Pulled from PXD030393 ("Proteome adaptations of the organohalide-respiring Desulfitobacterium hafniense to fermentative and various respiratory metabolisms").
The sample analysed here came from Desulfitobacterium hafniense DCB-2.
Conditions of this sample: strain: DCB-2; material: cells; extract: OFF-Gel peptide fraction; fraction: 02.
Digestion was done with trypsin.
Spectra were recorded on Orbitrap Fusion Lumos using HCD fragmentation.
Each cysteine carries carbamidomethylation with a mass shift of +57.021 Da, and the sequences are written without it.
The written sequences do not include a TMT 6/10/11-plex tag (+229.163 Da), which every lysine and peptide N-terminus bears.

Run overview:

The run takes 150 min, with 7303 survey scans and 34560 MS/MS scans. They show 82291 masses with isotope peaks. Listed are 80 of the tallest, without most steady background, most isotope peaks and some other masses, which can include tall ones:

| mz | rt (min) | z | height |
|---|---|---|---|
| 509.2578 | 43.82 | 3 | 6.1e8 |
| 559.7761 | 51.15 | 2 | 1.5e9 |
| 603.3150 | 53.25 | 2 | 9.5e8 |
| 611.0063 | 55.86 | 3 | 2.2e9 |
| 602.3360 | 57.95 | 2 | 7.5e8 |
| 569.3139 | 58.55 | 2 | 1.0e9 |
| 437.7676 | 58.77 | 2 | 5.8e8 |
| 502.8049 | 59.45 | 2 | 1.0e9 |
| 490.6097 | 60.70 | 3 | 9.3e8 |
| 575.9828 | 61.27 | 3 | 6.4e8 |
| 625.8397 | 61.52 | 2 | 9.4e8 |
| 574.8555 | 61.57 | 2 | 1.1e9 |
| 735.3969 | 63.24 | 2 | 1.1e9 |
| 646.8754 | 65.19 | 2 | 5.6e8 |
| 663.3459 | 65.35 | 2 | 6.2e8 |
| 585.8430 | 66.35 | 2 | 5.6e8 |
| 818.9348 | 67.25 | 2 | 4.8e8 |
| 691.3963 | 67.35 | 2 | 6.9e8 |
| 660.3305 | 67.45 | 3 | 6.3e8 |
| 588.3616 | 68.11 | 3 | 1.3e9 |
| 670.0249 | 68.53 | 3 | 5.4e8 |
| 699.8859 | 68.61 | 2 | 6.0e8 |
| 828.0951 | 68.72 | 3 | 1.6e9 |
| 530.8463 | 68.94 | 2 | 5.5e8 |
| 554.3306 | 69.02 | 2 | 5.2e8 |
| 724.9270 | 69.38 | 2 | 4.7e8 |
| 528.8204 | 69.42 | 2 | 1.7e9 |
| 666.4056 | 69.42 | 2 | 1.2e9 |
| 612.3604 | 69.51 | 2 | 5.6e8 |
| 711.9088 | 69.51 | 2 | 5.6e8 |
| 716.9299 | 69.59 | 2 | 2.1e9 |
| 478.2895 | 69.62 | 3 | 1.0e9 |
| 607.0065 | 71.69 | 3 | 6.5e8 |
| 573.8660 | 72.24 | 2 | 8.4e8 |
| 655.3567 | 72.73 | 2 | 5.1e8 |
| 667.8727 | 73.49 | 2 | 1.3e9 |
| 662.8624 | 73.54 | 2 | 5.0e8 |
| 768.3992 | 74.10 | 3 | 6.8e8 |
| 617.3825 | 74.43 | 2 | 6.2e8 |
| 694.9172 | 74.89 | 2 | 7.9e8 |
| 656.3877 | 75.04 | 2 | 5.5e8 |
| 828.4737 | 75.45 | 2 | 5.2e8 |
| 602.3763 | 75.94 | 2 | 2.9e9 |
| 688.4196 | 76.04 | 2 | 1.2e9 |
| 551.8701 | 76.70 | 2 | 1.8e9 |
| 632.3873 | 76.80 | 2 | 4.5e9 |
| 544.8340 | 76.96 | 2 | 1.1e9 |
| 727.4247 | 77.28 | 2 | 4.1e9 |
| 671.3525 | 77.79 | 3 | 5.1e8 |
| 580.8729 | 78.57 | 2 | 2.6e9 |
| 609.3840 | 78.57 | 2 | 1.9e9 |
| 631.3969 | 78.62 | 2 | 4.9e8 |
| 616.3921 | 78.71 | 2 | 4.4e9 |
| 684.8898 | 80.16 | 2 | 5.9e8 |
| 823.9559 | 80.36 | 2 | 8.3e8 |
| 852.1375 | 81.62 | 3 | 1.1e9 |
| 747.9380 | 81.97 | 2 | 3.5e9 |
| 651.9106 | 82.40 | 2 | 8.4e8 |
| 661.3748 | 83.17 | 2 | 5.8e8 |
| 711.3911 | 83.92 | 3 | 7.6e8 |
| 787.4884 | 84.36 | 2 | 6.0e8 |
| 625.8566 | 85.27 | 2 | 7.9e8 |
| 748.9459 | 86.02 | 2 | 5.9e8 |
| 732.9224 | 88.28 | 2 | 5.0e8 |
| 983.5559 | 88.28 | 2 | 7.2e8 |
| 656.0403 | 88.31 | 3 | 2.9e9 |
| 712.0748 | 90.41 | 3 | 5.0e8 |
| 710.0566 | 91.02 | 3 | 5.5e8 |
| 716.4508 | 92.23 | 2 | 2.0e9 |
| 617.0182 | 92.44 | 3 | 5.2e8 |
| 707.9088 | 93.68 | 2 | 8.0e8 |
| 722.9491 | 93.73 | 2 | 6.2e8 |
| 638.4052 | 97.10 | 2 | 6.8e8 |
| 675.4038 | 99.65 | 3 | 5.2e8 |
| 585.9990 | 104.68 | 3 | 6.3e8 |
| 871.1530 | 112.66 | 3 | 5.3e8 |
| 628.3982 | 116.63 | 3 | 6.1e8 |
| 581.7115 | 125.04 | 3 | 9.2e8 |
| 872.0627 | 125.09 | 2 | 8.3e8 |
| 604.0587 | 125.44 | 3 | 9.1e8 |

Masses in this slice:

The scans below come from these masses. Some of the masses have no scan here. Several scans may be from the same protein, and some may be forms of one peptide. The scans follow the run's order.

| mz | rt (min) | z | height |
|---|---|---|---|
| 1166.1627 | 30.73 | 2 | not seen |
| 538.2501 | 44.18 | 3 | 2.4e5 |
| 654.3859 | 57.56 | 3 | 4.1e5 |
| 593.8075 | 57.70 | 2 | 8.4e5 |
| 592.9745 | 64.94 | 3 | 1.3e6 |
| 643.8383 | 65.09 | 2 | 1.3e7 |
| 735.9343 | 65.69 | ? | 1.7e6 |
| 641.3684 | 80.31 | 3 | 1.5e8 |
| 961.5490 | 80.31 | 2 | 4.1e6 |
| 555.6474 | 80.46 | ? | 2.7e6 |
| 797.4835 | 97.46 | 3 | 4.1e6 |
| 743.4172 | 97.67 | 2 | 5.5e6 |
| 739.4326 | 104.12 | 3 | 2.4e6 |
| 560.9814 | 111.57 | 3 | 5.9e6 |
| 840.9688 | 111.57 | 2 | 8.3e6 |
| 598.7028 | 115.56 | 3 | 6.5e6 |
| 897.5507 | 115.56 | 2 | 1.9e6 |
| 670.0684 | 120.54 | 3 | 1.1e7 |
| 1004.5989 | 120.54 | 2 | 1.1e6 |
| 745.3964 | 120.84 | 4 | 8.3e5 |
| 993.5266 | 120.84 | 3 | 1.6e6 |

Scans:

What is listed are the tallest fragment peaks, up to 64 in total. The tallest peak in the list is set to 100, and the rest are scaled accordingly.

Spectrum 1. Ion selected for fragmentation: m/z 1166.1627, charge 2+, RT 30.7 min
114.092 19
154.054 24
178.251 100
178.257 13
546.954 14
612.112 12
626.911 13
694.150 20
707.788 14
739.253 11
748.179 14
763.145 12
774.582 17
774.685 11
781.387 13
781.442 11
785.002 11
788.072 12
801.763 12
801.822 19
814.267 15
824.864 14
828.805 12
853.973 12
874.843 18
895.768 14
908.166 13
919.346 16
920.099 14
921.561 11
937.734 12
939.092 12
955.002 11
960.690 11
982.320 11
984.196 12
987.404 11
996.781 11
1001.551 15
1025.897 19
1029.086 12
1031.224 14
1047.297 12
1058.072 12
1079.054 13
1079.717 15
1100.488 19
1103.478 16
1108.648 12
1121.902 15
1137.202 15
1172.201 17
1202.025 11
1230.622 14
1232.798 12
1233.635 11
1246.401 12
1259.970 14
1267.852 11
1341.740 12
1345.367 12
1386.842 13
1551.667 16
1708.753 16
Match: unidentified

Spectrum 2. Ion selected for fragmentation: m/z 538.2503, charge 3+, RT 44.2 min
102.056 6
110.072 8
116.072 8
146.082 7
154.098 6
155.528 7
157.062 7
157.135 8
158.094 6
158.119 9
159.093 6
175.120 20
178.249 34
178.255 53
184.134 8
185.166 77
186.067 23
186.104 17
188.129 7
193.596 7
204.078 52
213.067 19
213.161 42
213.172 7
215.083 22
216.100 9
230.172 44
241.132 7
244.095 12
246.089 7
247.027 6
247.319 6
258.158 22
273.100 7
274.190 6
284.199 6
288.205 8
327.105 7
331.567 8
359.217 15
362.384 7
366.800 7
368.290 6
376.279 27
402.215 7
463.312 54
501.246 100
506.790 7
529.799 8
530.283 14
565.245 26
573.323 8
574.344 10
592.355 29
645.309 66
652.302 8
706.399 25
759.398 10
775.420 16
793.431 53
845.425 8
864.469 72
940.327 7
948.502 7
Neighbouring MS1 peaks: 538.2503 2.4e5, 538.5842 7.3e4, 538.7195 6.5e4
Match: no peptide assigned

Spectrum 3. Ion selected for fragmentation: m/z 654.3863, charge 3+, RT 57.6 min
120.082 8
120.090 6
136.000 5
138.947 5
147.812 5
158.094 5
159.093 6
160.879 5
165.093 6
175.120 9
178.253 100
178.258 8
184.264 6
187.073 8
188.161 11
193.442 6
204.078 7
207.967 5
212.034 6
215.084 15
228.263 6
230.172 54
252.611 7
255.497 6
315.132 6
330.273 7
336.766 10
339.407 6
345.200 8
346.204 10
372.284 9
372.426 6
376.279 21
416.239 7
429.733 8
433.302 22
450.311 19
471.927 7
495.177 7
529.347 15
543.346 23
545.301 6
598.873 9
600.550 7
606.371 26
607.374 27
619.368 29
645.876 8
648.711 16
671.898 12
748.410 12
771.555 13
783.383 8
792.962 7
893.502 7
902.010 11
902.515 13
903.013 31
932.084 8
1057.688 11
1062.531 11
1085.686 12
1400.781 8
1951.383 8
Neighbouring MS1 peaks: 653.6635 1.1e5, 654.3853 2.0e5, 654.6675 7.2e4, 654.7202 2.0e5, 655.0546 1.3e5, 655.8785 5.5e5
Match: KLAQGEQEGEGK
How sure: 99%
Could also be: none
Protein: Histidine--tRNA ligase (hisS, B8FQR7)
Ions assigned:
120.082 8 ?
120.090 6 ?
136.000 5 ?
138.947 5 ?
147.812 5 ?
158.094 5 ?
159.093 6 ?
160.879 5 ?
165.093 6 ?
175.120 9 ?
178.253 100 ?
178.258 8 ?
184.264 6 ?
187.073 8 ?
188.161 11 ?
193.442 6 ?
204.078 7 ?
207.967 5 ?
212.034 6 ?
215.084 15 ?
228.263 6 ?
230.172 54 tag ion
252.611 7 ?
255.497 6 ?
315.132 6 internal QGE
330.273 7 ?
336.766 10 ?
339.407 6 ?
345.200 8 ?
346.204 10 ?
372.284 9 ?
372.426 6 ?
376.279 21 y1
416.239 7 ?
429.733 8 y6-H2O^2
433.302 22 y2
450.311 19 b4^2
471.927 7 ?
495.177 7 ?
529.347 15 ?
543.346 23 b6^2
545.301 6 ?
598.873 9 ?
600.550 7 ?
606.371 26 ?
607.374 27 b7^2
619.368 29 y4
645.876 8 ?
648.711 16 parent-NH3^3
671.898 12 b8^2
748.410 12 y5
771.555 13 b3
783.383 8 ?
792.962 7 ?
893.502 7 ?
902.010 11 ?
902.515 13 ?
903.013 31 ?
932.084 8 ?
1057.688 11 a6
1062.531 11 y8
1085.686 12 b6
1400.781 8 ?
1951.383 8 ?

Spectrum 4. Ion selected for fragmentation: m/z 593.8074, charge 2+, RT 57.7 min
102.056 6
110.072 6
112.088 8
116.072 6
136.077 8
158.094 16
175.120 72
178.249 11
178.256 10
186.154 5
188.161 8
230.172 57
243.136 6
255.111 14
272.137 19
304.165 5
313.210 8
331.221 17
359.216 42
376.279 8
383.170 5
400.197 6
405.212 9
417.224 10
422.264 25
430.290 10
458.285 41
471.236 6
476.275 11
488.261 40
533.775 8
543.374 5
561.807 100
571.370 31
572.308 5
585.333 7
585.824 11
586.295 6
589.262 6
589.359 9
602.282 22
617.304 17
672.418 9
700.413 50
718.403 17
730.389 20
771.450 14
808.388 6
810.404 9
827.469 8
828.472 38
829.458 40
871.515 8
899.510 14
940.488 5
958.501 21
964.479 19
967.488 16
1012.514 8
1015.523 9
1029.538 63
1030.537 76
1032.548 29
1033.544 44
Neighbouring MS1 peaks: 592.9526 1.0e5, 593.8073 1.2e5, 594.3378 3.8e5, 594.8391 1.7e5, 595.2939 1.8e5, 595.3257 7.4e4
Match: M(+15.99)YIETER
How sure: 90%
Could also be: none
Protein: YnaD (Dhaf_2873, B8FXH7)
Ions assigned:
102.056 6 E immonium
110.072 6 ?
112.088 8 R-NH3 immonium
116.072 6 ?
136.077 8 Y immonium
158.094 16 y1-NH3
175.120 72 y1
178.249 11 ?
178.256 10 ?
186.154 5 ?
188.161 8 ?
230.172 57 tag ion
243.136 6 ?
255.111 14 ?
272.137 19 ?
304.165 5 y2
313.210 8 ?
331.221 17 ?
359.216 42 ?
376.279 8 ?
383.170 5 ?
400.197 6 ?
405.212 9 y3
417.224 10 ?
422.264 25 ?
430.290 10 ?
458.285 41 ?
471.236 6 ?
476.275 11 ?
488.261 40 ?
533.775 8 ?
543.374 5 ?
561.807 100 parent-CH4SO^2
571.370 31 ?
572.308 5 ?
585.333 7 ?
585.824 11 ?
586.295 6 ?
589.262 6 ?
589.359 9 b3-CH4SO
602.282 22 ?
617.304 17 ?
672.418 9 ?
700.413 50 ?
718.403 17 ?
730.389 20 ?
771.450 14 ?
808.388 6 ?
810.404 9 y6
827.469 8 ?
828.472 38 ?
829.458 40 ?
871.515 8 ?
899.510 14 ?
940.488 5 ?
958.501 21 ?
964.479 19 ?
967.488 16 ?
1012.514 8 ?
1015.523 9 ?
1029.538 63 ?
1030.537 76 ?
1032.548 29 ?
1033.544 44 ?
Probably mixed in: EVIEAGANR, 2+, precursor 594.34. Ions: y4 at 417.224; y5 at 488.261; y6 at 617.304; y7 at 730.389; b5 at 771.450; b6 at 828.472; y8 at 829.458; b7 at 899.510

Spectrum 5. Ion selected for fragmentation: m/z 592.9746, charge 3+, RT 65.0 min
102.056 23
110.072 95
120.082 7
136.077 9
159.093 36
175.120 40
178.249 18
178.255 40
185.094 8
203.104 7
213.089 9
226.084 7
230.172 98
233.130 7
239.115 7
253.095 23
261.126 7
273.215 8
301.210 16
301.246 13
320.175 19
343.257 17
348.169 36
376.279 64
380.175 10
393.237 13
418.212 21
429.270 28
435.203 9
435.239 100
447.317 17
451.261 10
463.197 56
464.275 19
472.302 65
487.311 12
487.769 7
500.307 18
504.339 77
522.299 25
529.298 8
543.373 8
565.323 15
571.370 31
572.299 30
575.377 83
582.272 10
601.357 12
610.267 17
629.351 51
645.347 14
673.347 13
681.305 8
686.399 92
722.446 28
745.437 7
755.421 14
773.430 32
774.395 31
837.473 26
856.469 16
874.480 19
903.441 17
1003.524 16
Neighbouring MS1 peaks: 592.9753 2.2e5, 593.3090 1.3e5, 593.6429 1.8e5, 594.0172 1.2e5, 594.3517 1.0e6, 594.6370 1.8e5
Match: LEVDSTETTHPYR
How sure: 99%
Could also be: none
Protein: Lysine exporter LysO family protein (Dhaf_1394, B8G2D2)
Ions assigned:
102.056 23 E immonium
110.072 95 H immonium
120.082 7 ?
136.077 9 Y immonium
159.093 36 ?
175.120 40 y1
178.249 18 ?
178.255 40 ?
185.094 8 ?
203.104 7 ?
213.089 9 ?
226.084 7 ?
230.172 98 tag ion
233.130 7 ?
239.115 7 ?
253.095 23 ?
261.126 7 ?
273.215 8 ?
301.210 16 ?
301.246 13 ?
320.175 19 y2-H2O
343.257 17 b1
348.169 36 ?
376.279 64 ?
380.175 10 ?
393.237 13 ?
418.212 21 y3-NH3
429.270 28 ?
435.203 9 ?
435.239 100 y3
447.317 17 ?
451.261 10 ?
463.197 56 ?
464.275 19 ?
472.302 65 b2
487.311 12 ?
487.769 7 ?
500.307 18 ?
504.339 77 ?
522.299 25 ?
529.298 8 ?
543.373 8 a3
565.323 15 ?
571.370 31 b3
572.299 30 y4
575.377 83 ?
582.272 10 ?
601.357 12 ?
610.267 17 ?
629.351 51 ?
645.347 14 ?
673.347 13 y5
681.305 8 ?
686.399 92 b4
722.446 28 ?
745.437 7 a5
755.421 14 b5-H2O
773.430 32 b5
774.395 31 y6
837.473 26 ?
856.469 16 b6-H2O
874.480 19 b6
903.441 17 y7
1003.524 16 b7

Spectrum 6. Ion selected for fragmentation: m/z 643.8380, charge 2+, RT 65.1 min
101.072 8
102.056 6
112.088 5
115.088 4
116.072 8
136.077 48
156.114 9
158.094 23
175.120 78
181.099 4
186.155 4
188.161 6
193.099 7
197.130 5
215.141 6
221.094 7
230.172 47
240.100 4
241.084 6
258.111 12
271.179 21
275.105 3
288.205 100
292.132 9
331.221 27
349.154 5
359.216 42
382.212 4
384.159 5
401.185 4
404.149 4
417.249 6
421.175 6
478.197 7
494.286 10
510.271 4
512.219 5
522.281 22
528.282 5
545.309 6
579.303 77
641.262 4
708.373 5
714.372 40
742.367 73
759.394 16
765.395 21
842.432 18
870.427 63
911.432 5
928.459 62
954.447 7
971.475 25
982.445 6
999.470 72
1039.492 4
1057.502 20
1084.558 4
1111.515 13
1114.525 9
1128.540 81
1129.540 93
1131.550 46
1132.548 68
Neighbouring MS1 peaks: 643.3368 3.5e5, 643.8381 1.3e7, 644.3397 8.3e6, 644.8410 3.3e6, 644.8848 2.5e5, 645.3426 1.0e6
Match: EYGYQEIR
How sure: 99%
Could also be: none
Protein: Histidine--tRNA ligase (hisS, B8FQR7)
Ions assigned:
101.072 8 Q immonium
102.056 6 E immonium
112.088 5 R-NH3 immonium
115.088 4 ?
116.072 8 ?
136.077 48 Y immonium
156.114 9 ?
158.094 23 y1-NH3
175.120 78 y1
181.099 4 ?
186.155 4 ?
188.161 6 ?
193.099 7 internal YG-CO
197.130 5 ?
215.141 6 ?
221.094 7 internal YG
230.172 47 tag ion
240.100 4 internal QE-H2O
241.084 6 ?
258.111 12 internal QE
271.179 21 y2-NH3
275.105 3 ?
288.205 100 y2
292.132 9 internal YQ
331.221 27 a1
349.154 5 internal GYQ
359.216 42 b1
382.212 4 ?
384.159 5 internal YGY
401.185 4 ?
404.149 4 ?
417.249 6 y3
421.175 6 internal YQE
478.197 7 internal GYQE
494.286 10 a2
510.271 4 ?
512.219 5 internal YGYQ
522.281 22 b2
528.282 5 y4-NH3
545.309 6 y4
579.303 77 b3
641.262 4 ?
708.373 5 y5
714.372 40 a4
742.367 73 b4
759.394 16 ?
765.395 21 y6
842.432 18 a5
870.427 63 b5
911.432 5 y7-NH3
928.459 62 y7
954.447 7 ?
971.475 25 a6
982.445 6 b6-NH3
999.470 72 b6
1039.492 4 ?
1057.502 20 ?
1084.558 4 ?
1111.515 13 ?
1114.525 9 ?
1128.540 81 ?
1129.540 93 ?
1131.550 46 ?
1132.548 68 ?

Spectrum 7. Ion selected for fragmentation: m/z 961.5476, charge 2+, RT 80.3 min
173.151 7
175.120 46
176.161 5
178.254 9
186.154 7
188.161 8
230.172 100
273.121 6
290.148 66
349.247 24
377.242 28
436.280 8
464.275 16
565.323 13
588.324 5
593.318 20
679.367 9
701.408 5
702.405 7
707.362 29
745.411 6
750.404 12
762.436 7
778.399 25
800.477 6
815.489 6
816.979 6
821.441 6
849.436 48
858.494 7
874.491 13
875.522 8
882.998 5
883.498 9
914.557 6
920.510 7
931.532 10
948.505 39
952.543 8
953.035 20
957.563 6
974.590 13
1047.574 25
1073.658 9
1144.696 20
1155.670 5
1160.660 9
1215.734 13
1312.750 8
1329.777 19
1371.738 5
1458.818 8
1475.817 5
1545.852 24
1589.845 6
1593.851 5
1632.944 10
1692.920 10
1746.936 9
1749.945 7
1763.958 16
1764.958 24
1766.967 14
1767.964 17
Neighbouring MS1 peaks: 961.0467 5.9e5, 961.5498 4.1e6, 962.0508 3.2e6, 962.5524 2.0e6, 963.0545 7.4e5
Match: FSENAAVVIKDDR
How sure: 99%
Could also be: none
Protein: Large ribosomal subunit protein uL14 (rplN, B8G1X6)
Ions assigned:
173.151 7 ?
175.120 46 y1
176.161 5 ?
178.254 9 ?
186.154 7 ?
188.161 8 ?
230.172 100 tag ion
273.121 6 y2-NH3
290.148 66 y2
349.247 24 a1
377.242 28 b1
436.280 8 a2
464.275 16 b2
565.323 13 a3
588.324 5 internal KDD
593.318 20 b3
679.367 9 a4
701.408 5 internal IKDD
702.405 7 ?
707.362 29 b4
745.411 6 y4-NH3
750.404 12 a5
762.436 7 y4
778.399 25 b5
800.477 6 ?
815.489 6 ?
816.979 6 b11^2
821.441 6 a6
849.436 48 b6
858.494 7 y5-NH3
874.491 13 b12^2
875.522 8 y5
882.998 5 ?
883.498 9 ?
914.557 6 ?
920.510 7 a7
931.532 10 ?
948.505 39 b7
952.543 8 parent-H2O^2
953.035 20 parent-NH3^2
957.563 6 y6-NH3
974.590 13 y6
1047.574 25 b8
1073.658 9 y7
1144.696 20 y8
1155.670 5 ?
1160.660 9 b9
1215.734 13 y9
1312.750 8 y10-NH3
1329.777 19 y10
1371.738 5 ?
1458.818 8 y11
1475.817 5 ?
1545.852 24 y12
1589.845 6 ?
1593.851 5 ?
1632.944 10 b11
1692.920 10 ?
1746.936 9 ?
1749.945 7 ?
1763.958 16 ?
1764.958 24 ?
1766.967 14 ?
1767.964 17 ?

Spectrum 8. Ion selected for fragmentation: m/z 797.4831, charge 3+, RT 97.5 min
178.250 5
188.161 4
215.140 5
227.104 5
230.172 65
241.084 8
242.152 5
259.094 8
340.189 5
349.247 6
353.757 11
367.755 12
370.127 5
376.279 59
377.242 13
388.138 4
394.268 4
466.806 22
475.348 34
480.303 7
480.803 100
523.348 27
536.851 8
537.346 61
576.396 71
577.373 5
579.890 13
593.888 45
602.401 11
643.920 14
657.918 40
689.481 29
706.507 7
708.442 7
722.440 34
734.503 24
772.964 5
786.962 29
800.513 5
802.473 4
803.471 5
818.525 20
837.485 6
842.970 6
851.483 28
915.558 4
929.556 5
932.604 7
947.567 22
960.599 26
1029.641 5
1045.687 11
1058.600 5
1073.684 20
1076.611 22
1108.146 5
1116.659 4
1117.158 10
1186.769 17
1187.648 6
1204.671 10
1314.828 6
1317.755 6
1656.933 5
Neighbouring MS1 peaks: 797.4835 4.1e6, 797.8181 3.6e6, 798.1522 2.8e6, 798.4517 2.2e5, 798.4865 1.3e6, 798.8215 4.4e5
Match: FKPEILQEEEITVK
How sure: 99%
Could also be: none
Protein: 4Fe-4S ferredoxin iron-sulfur binding domain protein (Dhaf_1983, B8FRA8)
Ions assigned:
178.250 5 ?
188.161 4 ?
215.140 5 internal IT
227.104 5 internal PE
230.172 65 tag ion
241.084 8 internal EE-H2O
242.152 5 internal LQ
259.094 8 internal EE
340.189 5 internal PEI
349.247 6 a1
353.757 11 ?
367.755 12 b2^2
370.127 5 internal EEE-H2O
376.279 59 y1
377.242 13 b1
388.138 4 internal EEE
394.268 4 ?
466.806 22 ?
475.348 34 y2
480.303 7 ?
480.803 100 b4^2
523.348 27 ?
536.851 8 ?
537.346 61 b5^2
576.396 71 y3
577.373 5 ?
579.890 13 ?
593.888 45 b6^2
602.401 11 ?
643.920 14 ?
657.918 40 b7^2
689.481 29 y4
706.507 7 a2
708.442 7 ?
722.440 34 b8^2
734.503 24 b2
772.964 5 ?
786.962 29 b9^2
800.513 5 y5-H2O
802.473 4 ?
803.471 5 ?
818.525 20 y5
837.485 6 ?
842.970 6 b10-NH3^2
851.483 28 b10^2
915.558 4 ?
929.556 5 y6-H2O
932.604 7 a4
947.567 22 y6
960.599 26 b4
1029.641 5 ?
1045.687 11 a5
1058.600 5 y7-H2O
1073.684 20 b5
1076.611 22 y7
1108.146 5 ?
1116.659 4 ?
1117.158 10 ?
1186.769 17 b6
1187.648 6 y8-NH3
1204.671 10 y8
1314.828 6 b7
1317.755 6 y9
1656.933 5 y12

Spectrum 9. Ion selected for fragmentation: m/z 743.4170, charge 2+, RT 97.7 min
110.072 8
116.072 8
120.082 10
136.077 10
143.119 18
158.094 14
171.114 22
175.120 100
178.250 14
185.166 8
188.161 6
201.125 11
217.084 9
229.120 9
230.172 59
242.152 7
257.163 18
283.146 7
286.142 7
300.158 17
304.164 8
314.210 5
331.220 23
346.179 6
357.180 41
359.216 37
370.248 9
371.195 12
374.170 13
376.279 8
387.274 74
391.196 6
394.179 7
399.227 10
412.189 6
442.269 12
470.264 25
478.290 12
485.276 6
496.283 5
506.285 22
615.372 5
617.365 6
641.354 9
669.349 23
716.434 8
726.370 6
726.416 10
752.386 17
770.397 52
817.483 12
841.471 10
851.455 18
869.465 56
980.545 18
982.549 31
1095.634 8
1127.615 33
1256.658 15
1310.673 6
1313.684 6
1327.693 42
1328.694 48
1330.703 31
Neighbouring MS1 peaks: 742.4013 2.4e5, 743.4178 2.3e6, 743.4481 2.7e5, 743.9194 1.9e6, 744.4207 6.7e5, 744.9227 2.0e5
Match: EFYTVIISER
How sure: 99%
Could also be: none
Protein: HipA-like C-terminal domain-containing protein (Dhaf_4948, B8G0K5)
Ions assigned:
110.072 8 ?
116.072 8 ?
120.082 10 F immonium
136.077 10 Y immonium
143.119 18 ?
158.094 14 y1-NH3
171.114 22 ?
175.120 100 y1
178.250 14 ?
185.166 8 ?
188.161 6 ?
201.125 11 internal TV
217.084 9 internal SE
229.120 9 ?
230.172 59 tag ion
242.152 7 ?
257.163 18 ?
283.146 7 ?
286.142 7 ?
300.158 17 ?
304.164 8 y2
314.210 5 internal TVI
331.220 23 a1
346.179 6 ?
357.180 41 ?
359.216 37 b1
370.248 9 ?
371.195 12 ?
374.170 13 y3-NH3
376.279 8 ?
387.274 74 ?
391.196 6 y3
394.179 7 internal FYT-H2O
399.227 10 ?
412.189 6 internal FYT
442.269 12 ?
470.264 25 ?
478.290 12 a2
485.276 6 ?
496.283 5 ?
506.285 22 b2
615.372 5 ?
617.365 6 y5
641.354 9 a3
669.349 23 b3
716.434 8 y6
726.370 6 ?
726.416 10 ?
752.386 17 b4-H2O
770.397 52 b4
817.483 12 y7
841.471 10 a5
851.455 18 b5-H2O
869.465 56 b5
980.545 18 y8
982.549 31 b6
1095.634 8 b7
1127.615 33 y9
1256.658 15 ?
1310.673 6 ?
1313.684 6 ?
1327.693 42 ?
1328.694 48 ?
1330.703 31 ?

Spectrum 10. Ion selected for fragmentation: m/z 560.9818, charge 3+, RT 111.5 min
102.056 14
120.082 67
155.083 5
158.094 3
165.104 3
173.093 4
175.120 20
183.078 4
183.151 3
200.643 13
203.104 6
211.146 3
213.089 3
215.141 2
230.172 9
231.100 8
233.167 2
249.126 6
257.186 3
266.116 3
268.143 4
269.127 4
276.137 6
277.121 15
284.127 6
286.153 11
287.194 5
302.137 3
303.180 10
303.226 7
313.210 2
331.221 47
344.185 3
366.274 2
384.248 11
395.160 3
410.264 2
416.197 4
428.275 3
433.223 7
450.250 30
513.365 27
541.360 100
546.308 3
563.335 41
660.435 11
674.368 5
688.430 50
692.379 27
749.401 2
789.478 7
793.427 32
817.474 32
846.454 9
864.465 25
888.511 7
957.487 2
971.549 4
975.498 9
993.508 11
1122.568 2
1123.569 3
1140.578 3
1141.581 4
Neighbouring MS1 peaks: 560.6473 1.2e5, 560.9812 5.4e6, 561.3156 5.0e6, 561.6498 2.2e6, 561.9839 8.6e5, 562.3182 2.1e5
Match: TPIFEATELFQR
How sure: 99%
Could also be: none
Protein: Histidine--tRNA ligase (hisS, B8FQR7)
Ions assigned:
102.056 14 E immonium
120.082 67 F immonium
155.083 5 internal AT-H2O
158.094 3 y1-NH3
165.104 3 ?
173.093 4 internal AT
175.120 20 y1
183.078 4 ?
183.151 3 internal PI-CO
200.643 13 ?
203.104 6 internal TE-CO
211.146 3 internal PI
213.089 3 internal TE-H2O
215.141 2 ?
230.172 9 tag ion
231.100 8 internal TE
233.167 2 ?
249.126 6 internal FE-CO
257.186 3 ?
266.116 3 ?
268.143 4 ?
269.127 4 ?
276.137 6 internal FQ
277.121 15 internal FE
284.127 6 internal EAT-H2O
286.153 11 y2-NH3
287.194 5 ?
302.137 3 internal EAT
303.180 10 y2
303.226 7 a1
313.210 2 ?
331.221 47 b1
344.185 3 internal TEL
366.274 2 ?
384.248 11 ?
395.160 3 ?
410.264 2 b2-H2O
416.197 4 ?
428.275 3 b2
433.223 7 y3-NH3
450.250 30 y3
513.365 27 a3
541.360 100 b3
546.308 3 y4-NH3
563.335 41 y4
660.435 11 a4
674.368 5 y5-H2O
688.430 50 b4
692.379 27 y5
749.401 2 ?
789.478 7 a5
793.427 32 y6
817.474 32 b5
846.454 9 y7-H2O
864.465 25 y7
888.511 7 b6
957.487 2 ?
971.549 4 b7-H2O
975.498 9 y8-H2O
993.508 11 y8
1122.568 2 y9-H2O
1123.569 3 ?
1140.578 3 y9
1141.581 4 y9 M+1

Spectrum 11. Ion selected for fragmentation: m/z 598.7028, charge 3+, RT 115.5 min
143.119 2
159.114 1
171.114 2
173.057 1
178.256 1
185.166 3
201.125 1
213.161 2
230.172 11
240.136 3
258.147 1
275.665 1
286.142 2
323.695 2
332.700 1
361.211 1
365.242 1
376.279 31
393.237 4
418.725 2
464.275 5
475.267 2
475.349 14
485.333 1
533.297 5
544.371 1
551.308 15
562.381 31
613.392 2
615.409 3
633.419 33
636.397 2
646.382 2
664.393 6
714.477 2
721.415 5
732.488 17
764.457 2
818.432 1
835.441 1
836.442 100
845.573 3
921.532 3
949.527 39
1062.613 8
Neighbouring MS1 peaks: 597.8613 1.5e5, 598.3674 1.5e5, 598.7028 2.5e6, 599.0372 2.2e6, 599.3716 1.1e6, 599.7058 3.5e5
Match: YASIGDIIVASVK
How sure: 99%
Could also be: none
Protein: Large ribosomal subunit protein uL14 (rplN, B8G1X6)
Ions assigned:
143.119 2 internal IG-CO
159.114 1 ?
171.114 2 internal IG
173.057 1 internal GD
178.256 1 ?
185.166 3 internal IV-CO
201.125 1 internal SI
213.161 2 internal IV
230.172 11 tag ion
240.136 3 internal SIG-H2O
258.147 1 internal SIG
275.665 1 ?
286.142 2 internal IGD
323.695 2 ?
332.700 1 ?
361.211 1 ?
365.242 1 a1
376.279 31 y1
393.237 4 b1
418.725 2 ?
464.275 5 b2
475.267 2 ?
475.349 14 y2
485.333 1 ?
533.297 5 b3-H2O
544.371 1 y3-H2O
551.308 15 b3
562.381 31 y3
613.392 2 y10-H2O^2
615.409 3 y4-H2O
633.419 33 y4
636.397 2 a4
646.382 2 b4-H2O
664.393 6 b4
714.477 2 y5-H2O
721.415 5 b5
732.488 17 y5
764.457 2 ?
818.432 1 b6-H2O
835.441 1 ?
836.442 100 b6
845.573 3 y6
921.532 3 a7
949.527 39 b7
1062.613 8 b8

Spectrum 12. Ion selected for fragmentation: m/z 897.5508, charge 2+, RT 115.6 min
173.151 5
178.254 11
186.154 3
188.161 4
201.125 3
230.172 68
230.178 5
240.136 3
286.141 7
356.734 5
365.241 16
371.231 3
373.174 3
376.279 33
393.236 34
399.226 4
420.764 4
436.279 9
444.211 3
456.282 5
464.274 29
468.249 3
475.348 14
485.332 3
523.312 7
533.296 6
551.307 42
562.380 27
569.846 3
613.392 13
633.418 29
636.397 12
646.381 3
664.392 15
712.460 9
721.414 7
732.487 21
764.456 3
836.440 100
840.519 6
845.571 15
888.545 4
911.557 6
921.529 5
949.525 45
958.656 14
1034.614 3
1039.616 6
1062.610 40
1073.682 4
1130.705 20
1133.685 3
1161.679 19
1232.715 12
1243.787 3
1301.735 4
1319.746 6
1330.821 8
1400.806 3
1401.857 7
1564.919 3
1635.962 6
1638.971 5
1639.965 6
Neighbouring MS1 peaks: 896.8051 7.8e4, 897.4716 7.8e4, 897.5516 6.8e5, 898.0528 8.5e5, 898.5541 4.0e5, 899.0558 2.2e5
The same neutral mass as scan 11, at another charge and at about the same time. Recurring here: scan 11's b7, b8, y1, y2, y3, y4, y5 and y6.
Match: YASIGDIIVASVK
How sure: 99%
Could also be: none
Protein: Large ribosomal subunit protein uL14 (rplN, B8G1X6)
Ions assigned:
173.151 5 ?
178.254 11 ?
186.154 3 ?
188.161 4 ?
201.125 3 internal SI
230.172 68 tag ion
230.178 5 ?
240.136 3 ?
286.141 7 internal IGD
356.734 5 ?
365.241 16 a1
371.231 3 internal IVAS
373.174 3 internal SIGD
376.279 33 y1
393.236 34 b1
399.226 4 internal IGDI
420.764 4 ?
436.279 9 a2
444.211 3 ?
456.282 5 ?
464.274 29 b2
468.249 3 ?
475.348 14 y2
485.332 3 ?
523.312 7 a3
533.296 6 b3-H2O
551.307 42 b3
562.380 27 y3
569.846 3 ?
613.392 13 y10-H2O^2
633.418 29 y4
636.397 12 a4
646.381 3 b4-H2O
664.392 15 b4
712.460 9 ?
721.414 7 b5
732.487 21 y5
764.456 3 ?
836.440 100 b6
840.519 6 ?
845.571 15 y6
888.545 4 parent-H2O^2
911.557 6 ?
921.529 5 a7
949.525 45 b7
958.656 14 y7
1034.614 3 a8
1039.616 6 ?
1062.610 40 b8
1073.682 4 y8
1130.705 20 y9
1133.685 3 a9
1161.679 19 b9
1232.715 12 b10
1243.787 3 y10
1301.735 4 b11-H2O
1319.746 6 b11
1330.821 8 y11
1400.806 3 b12-H2O
1401.857 7 y12
1564.919 3 ?
1635.962 6 ?
1638.971 5 ?
1639.965 6 ?

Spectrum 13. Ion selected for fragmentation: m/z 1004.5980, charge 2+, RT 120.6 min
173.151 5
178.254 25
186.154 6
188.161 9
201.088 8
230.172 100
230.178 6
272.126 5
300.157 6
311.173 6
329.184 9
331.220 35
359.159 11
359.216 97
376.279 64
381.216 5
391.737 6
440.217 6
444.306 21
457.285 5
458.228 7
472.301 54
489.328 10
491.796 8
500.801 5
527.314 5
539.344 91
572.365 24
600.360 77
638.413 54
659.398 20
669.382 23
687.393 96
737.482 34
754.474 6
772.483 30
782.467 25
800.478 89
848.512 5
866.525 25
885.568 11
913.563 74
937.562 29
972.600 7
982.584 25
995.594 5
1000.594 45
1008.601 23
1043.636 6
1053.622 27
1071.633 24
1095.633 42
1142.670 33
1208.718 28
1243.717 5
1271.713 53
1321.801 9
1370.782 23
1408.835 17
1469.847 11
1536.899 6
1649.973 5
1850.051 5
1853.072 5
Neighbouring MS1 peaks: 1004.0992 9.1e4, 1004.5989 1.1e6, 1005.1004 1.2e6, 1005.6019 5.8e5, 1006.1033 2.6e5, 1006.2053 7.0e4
Match: ELQSLLSAAEVVYK
How sure: 99%
Could also be: none
Protein: Histidine--tRNA ligase (hisS, B8FQR7)
Ions assigned:
173.151 5 ?
178.254 25 ?
186.154 6 ?
188.161 9 ?
201.088 8 internal AE
230.172 100 tag ion
230.178 6 ?
272.126 5 internal AAE
300.157 6 internal AEV
311.173 6 internal LQS-H2O
329.184 9 internal LQS
331.220 35 a1
359.159 11 internal SAAE
359.216 97 b1
376.279 64 y1
381.216 5 ?
391.737 6 ?
440.217 6 ?
444.306 21 a2
457.285 5 ?
458.228 7 ?
472.301 54 b2
489.328 10 ?
491.796 8 ?
500.801 5 ?
527.314 5 ?
539.344 91 y2
572.365 24 a3
600.360 77 b3
638.413 54 y3
659.398 20 a4
669.382 23 b4-H2O
687.393 96 b4
737.482 34 y4
754.474 6 ?
772.483 30 a5
782.467 25 b5-H2O
800.478 89 b5
848.512 5 y5-H2O
866.525 25 y5
885.568 11 a6
913.563 74 b6
937.562 29 y6
972.600 7 a7
982.584 25 b7-H2O
995.594 5 parent-H2O^2
1000.594 45 b7
1008.601 23 y7
1043.636 6 a8
1053.622 27 b8-H2O
1071.633 24 b8
1095.633 42 y8
1142.670 33 b9
1208.718 28 y9
1243.717 5 a10
1271.713 53 b10
1321.801 9 y10
1370.782 23 b11
1408.835 17 y11
1469.847 11 b12
1536.899 6 y12
1649.973 5 y13
1850.051 5 ?
1853.072 5 ?

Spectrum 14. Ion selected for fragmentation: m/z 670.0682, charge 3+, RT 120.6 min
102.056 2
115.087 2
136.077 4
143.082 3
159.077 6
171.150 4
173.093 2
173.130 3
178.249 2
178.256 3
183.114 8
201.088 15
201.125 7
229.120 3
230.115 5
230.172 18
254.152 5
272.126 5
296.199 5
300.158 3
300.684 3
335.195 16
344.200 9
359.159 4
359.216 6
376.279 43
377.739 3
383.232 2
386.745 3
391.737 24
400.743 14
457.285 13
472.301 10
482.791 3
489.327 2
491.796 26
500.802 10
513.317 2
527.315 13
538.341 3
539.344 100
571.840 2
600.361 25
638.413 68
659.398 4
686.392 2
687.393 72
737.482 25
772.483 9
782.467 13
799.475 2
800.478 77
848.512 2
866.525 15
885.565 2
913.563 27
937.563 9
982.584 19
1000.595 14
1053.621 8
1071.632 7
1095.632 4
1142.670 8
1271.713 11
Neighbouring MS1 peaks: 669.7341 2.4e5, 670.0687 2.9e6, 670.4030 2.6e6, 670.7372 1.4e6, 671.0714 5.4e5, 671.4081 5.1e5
The same neutral mass as scan 13, in a different charge state and at about the same time. Shared peaks include that scan's b10, y1, y2, y3, y4, y5, y6 and y8.
Match: ELQSLLSAAEVVYK
How sure: 99%
Could also be: none
Protein: Histidine--tRNA ligase (hisS, B8FQR7)
Ions assigned:
102.056 2 E immonium
115.087 2 internal AA-CO
136.077 4 Y immonium
143.082 3 internal AA
159.077 6 internal SA
171.150 4 ?
173.093 2 internal AE-CO
173.130 3 internal SL-CO
178.249 2 ?
178.256 3 ?
183.114 8 internal SL-H2O
201.088 15 internal AE
201.125 7 internal SL
229.120 3 internal EV
230.115 5 internal SAA
230.172 18 tag ion
254.152 5 ?
272.126 5 internal AAE
296.199 5 ?
300.158 3 internal AEV
300.684 3 ?
335.195 16 ?
344.200 9 ?
359.159 4 internal SAAE
359.216 6 b1
376.279 43 y1
377.739 3 ?
383.232 2 ?
386.745 3 ?
391.737 24 ?
400.743 14 ?
457.285 13 ?
472.301 10 b2
482.791 3 ?
489.327 2 ?
491.796 26 ?
500.802 10 ?
513.317 2 ?
527.315 13 ?
538.341 3 ?
539.344 100 y2
571.840 2 ?
600.361 25 b3
638.413 68 y3
659.398 4 a4
686.392 2 ?
687.393 72 b4
737.482 25 y4
772.483 9 a5
782.467 13 b5-H2O
799.475 2 ?
800.478 77 b5
848.512 2 y5-H2O
866.525 15 y5
885.565 2 a6
913.563 27 b6
937.563 9 y6
982.584 19 b7-H2O
1000.595 14 b7
1053.621 8 b8-H2O
1071.632 7 b8
1095.632 4 y8
1142.670 8 b9
1271.713 11 b10

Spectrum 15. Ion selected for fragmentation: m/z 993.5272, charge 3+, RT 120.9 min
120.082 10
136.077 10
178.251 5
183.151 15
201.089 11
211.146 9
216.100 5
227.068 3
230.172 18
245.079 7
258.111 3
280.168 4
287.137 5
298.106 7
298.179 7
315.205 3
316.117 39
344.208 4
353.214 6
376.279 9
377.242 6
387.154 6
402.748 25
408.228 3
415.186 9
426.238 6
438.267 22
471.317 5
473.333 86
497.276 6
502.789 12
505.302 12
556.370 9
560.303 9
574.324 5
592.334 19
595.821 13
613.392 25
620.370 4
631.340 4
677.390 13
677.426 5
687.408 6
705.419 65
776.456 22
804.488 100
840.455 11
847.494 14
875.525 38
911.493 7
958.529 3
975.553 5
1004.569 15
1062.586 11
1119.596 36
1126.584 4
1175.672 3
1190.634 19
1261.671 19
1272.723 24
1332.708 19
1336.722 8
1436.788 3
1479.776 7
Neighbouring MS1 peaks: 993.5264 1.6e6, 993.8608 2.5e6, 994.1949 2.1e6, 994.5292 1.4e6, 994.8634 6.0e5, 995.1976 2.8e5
Match: FQSLVAEDAAAFYPLSQAYGM(+15.99)PK
How sure: 99%
Could also be: none
Protein: Formiminotransferase-cyclodeaminase (Dhaf_0556, B8FUX7)
Ions assigned:
120.082 10 F immonium
136.077 10 Y immonium
178.251 5 ?
183.151 15 internal PL-CO
201.089 11 internal AE
211.146 9 internal PL
216.100 5 internal QS
227.068 3 internal ED-H2O
230.172 18 tag ion
245.079 7 internal ED
258.111 3 internal DAA
280.168 4 internal PLS-H2O
287.137 5 internal SQA
298.106 7 internal AED-H2O
298.179 7 internal PLS
315.205 3 ?
316.117 39 internal AED
344.208 4 ?
353.214 6 ?
376.279 9 y1
377.242 6 b1
387.154 6 internal AEDA
402.748 25 ?
408.228 3 ?
415.186 9 internal VAED
426.238 6 internal PLSQ
438.267 22 ?
471.317 5 ?
473.333 86 y2
497.276 6 internal PLSQA
502.789 12 ?
505.302 12 b2
556.370 9 y3-CH4SO
560.303 9 ?
574.324 5 b3-H2O
592.334 19 b3
595.821 13 ?
613.392 25 y4-CH4SO
620.370 4 y3
631.340 4 ?
677.390 13 y4
677.426 5 a4
687.408 6 b4-H2O
705.419 65 b4
776.456 22 y5-CH4SO
804.488 100 b5
840.455 11 y5
847.494 14 y6-CH4SO
875.525 38 b6
911.493 7 y6
958.529 3 ?
975.553 5 y7-CH4SO
1004.569 15 b7
1062.586 11 y8-CH4SO
1119.596 36 b8
1126.584 4 y8
1175.672 3 y9-CH4SO
1190.634 19 b9
1261.671 19 b10
1272.723 24 y10-CH4SO
1332.708 19 b11
1336.722 8 y10
1436.788 3 ?
1479.776 7 b12

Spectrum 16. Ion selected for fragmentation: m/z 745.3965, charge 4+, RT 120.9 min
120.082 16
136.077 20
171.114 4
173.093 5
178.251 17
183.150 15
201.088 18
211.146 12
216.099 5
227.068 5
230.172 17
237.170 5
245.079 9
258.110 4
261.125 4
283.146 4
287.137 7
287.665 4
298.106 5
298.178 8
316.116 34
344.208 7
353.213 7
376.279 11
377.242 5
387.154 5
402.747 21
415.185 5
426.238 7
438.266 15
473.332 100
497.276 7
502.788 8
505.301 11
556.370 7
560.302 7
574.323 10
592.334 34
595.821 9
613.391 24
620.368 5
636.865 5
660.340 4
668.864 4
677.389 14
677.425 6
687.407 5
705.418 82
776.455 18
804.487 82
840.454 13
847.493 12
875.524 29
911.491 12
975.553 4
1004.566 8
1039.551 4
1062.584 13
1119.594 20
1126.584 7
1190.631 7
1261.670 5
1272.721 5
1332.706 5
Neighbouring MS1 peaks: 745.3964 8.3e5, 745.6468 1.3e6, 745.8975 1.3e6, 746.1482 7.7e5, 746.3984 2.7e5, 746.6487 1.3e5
Same neutral mass as scan 15, at another charge and at about the same time. Recurring here: scan 15's b11, y1, y2, y3, y4, y5, y6 and y8.
Match: FQSLVAEDAAAFYPLSQAYGM(+15.99)PK
How sure: 99%
Could also be: none
Protein: Formiminotransferase-cyclodeaminase (Dhaf_0556, B8FUX7)
Ions assigned:
120.082 16 F immonium
136.077 20 Y immonium
171.114 4 internal VA
173.093 5 internal AE-CO
178.251 17 ?
183.150 15 internal PL-CO
201.088 18 internal AE
211.146 12 internal PL
216.099 5 internal QS
227.068 5 internal ED-H2O
230.172 17 tag ion
237.170 5 y2^2
245.079 9 internal ED
258.110 4 internal DAA
261.125 4 internal YP
283.146 4 ?
287.137 7 internal SQA
287.665 4 ?
298.106 5 internal AED-H2O
298.178 8 internal PLS
316.116 34 internal AED
344.208 7 ?
353.213 7 ?
376.279 11 y1
377.242 5 b1
387.154 5 internal AEDA
402.747 21 ?
415.185 5 internal VAED
426.238 7 internal PLSQ
438.266 15 ?
473.332 100 y2
497.276 7 internal PLSQA
502.788 8 ?
505.301 11 b2
556.370 7 y3-CH4SO
560.302 7 ?
574.323 10 b3-H2O
592.334 34 b3
595.821 9 ?
613.391 24 y4-CH4SO
620.368 5 y3
636.865 5 y10-CH4SO^2
660.340 4 internal PLSQAY
668.864 4 y10^2
677.389 14 y4
677.425 6 a4
687.407 5 b4-H2O
705.418 82 b4
776.455 18 y5-CH4SO
804.487 82 b5
840.454 13 y5
847.493 12 y6-CH4SO
875.524 29 b6
911.491 12 y6
975.553 4 y7-CH4SO
1004.566 8 b7
1039.551 4 y7
1062.584 13 y8-CH4SO
1119.594 20 b8
1126.584 7 y8
1190.631 7 b9
1261.670 5 b10
1272.721 5 y10-CH4SO
1332.706 5 b11

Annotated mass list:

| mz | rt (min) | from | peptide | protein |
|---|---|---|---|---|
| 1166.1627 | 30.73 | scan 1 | unlabelled | - |
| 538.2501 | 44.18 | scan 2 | unlabelled | - |
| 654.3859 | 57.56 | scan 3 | KLAQGEQEGEGK | hisS |
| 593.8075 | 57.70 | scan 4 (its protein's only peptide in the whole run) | M(+15.99)YIETER | YnaD (B8FXH7) (rests on one peptide) |
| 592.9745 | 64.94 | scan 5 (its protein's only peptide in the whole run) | LEVDSTETTHPYR | Lysine exporter LysO family protein (B8G2D2) (rests on one peptide) |
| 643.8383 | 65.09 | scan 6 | EYGYQEIR | hisS |
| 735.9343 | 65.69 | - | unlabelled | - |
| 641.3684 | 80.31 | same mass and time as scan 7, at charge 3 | FSENAAVVIKDDR | rplN |
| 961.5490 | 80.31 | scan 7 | FSENAAVVIKDDR | rplN |
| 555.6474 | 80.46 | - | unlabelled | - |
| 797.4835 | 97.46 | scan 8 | FKPEILQEEEITVK | 4Fe-4S ferredoxin iron-sulfur binding domain protein (B8FRA8) |
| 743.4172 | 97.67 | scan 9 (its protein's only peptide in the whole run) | EFYTVIISER | HipA-like C-terminal domain-containing protein (B8G0K5) (rests on one peptide) |
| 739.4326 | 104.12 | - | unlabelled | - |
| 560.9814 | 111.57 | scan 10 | TPIFEATELFQR | hisS |
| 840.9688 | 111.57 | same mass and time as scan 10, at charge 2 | TPIFEATELFQR | hisS |
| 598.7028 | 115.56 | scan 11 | YASIGDIIVASVK | rplN |
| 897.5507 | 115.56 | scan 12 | YASIGDIIVASVK | rplN |
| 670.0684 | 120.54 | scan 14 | ELQSLLSAAEVVYK | hisS |
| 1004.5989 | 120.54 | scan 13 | ELQSLLSAAEVVYK | hisS |
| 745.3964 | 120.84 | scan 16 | FQSLVAEDAAAFYPLSQAYGM(+15.99)PK | Formiminotransferase-cyclodeaminase (B8FUX7) |
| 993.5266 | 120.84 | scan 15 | FQSLVAEDAAAFYPLSQAYGM(+15.99)PK | Formiminotransferase-cyclodeaminase (B8FUX7) |

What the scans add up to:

- Scans 3, 6, 10, 13 and 14: 4 peptides of Histidine--tRNA ligase (hisS, B8FQR7). These scans cover residues 33-52, 237-250 and 315-326 of its 424 residues.
- Scans 7, 11 and 12: 2 peptides of Large ribosomal subunit protein uL14 (rplN, B8G1X6). These scans cover residues 32-44 and 79-91 of its 122 residues.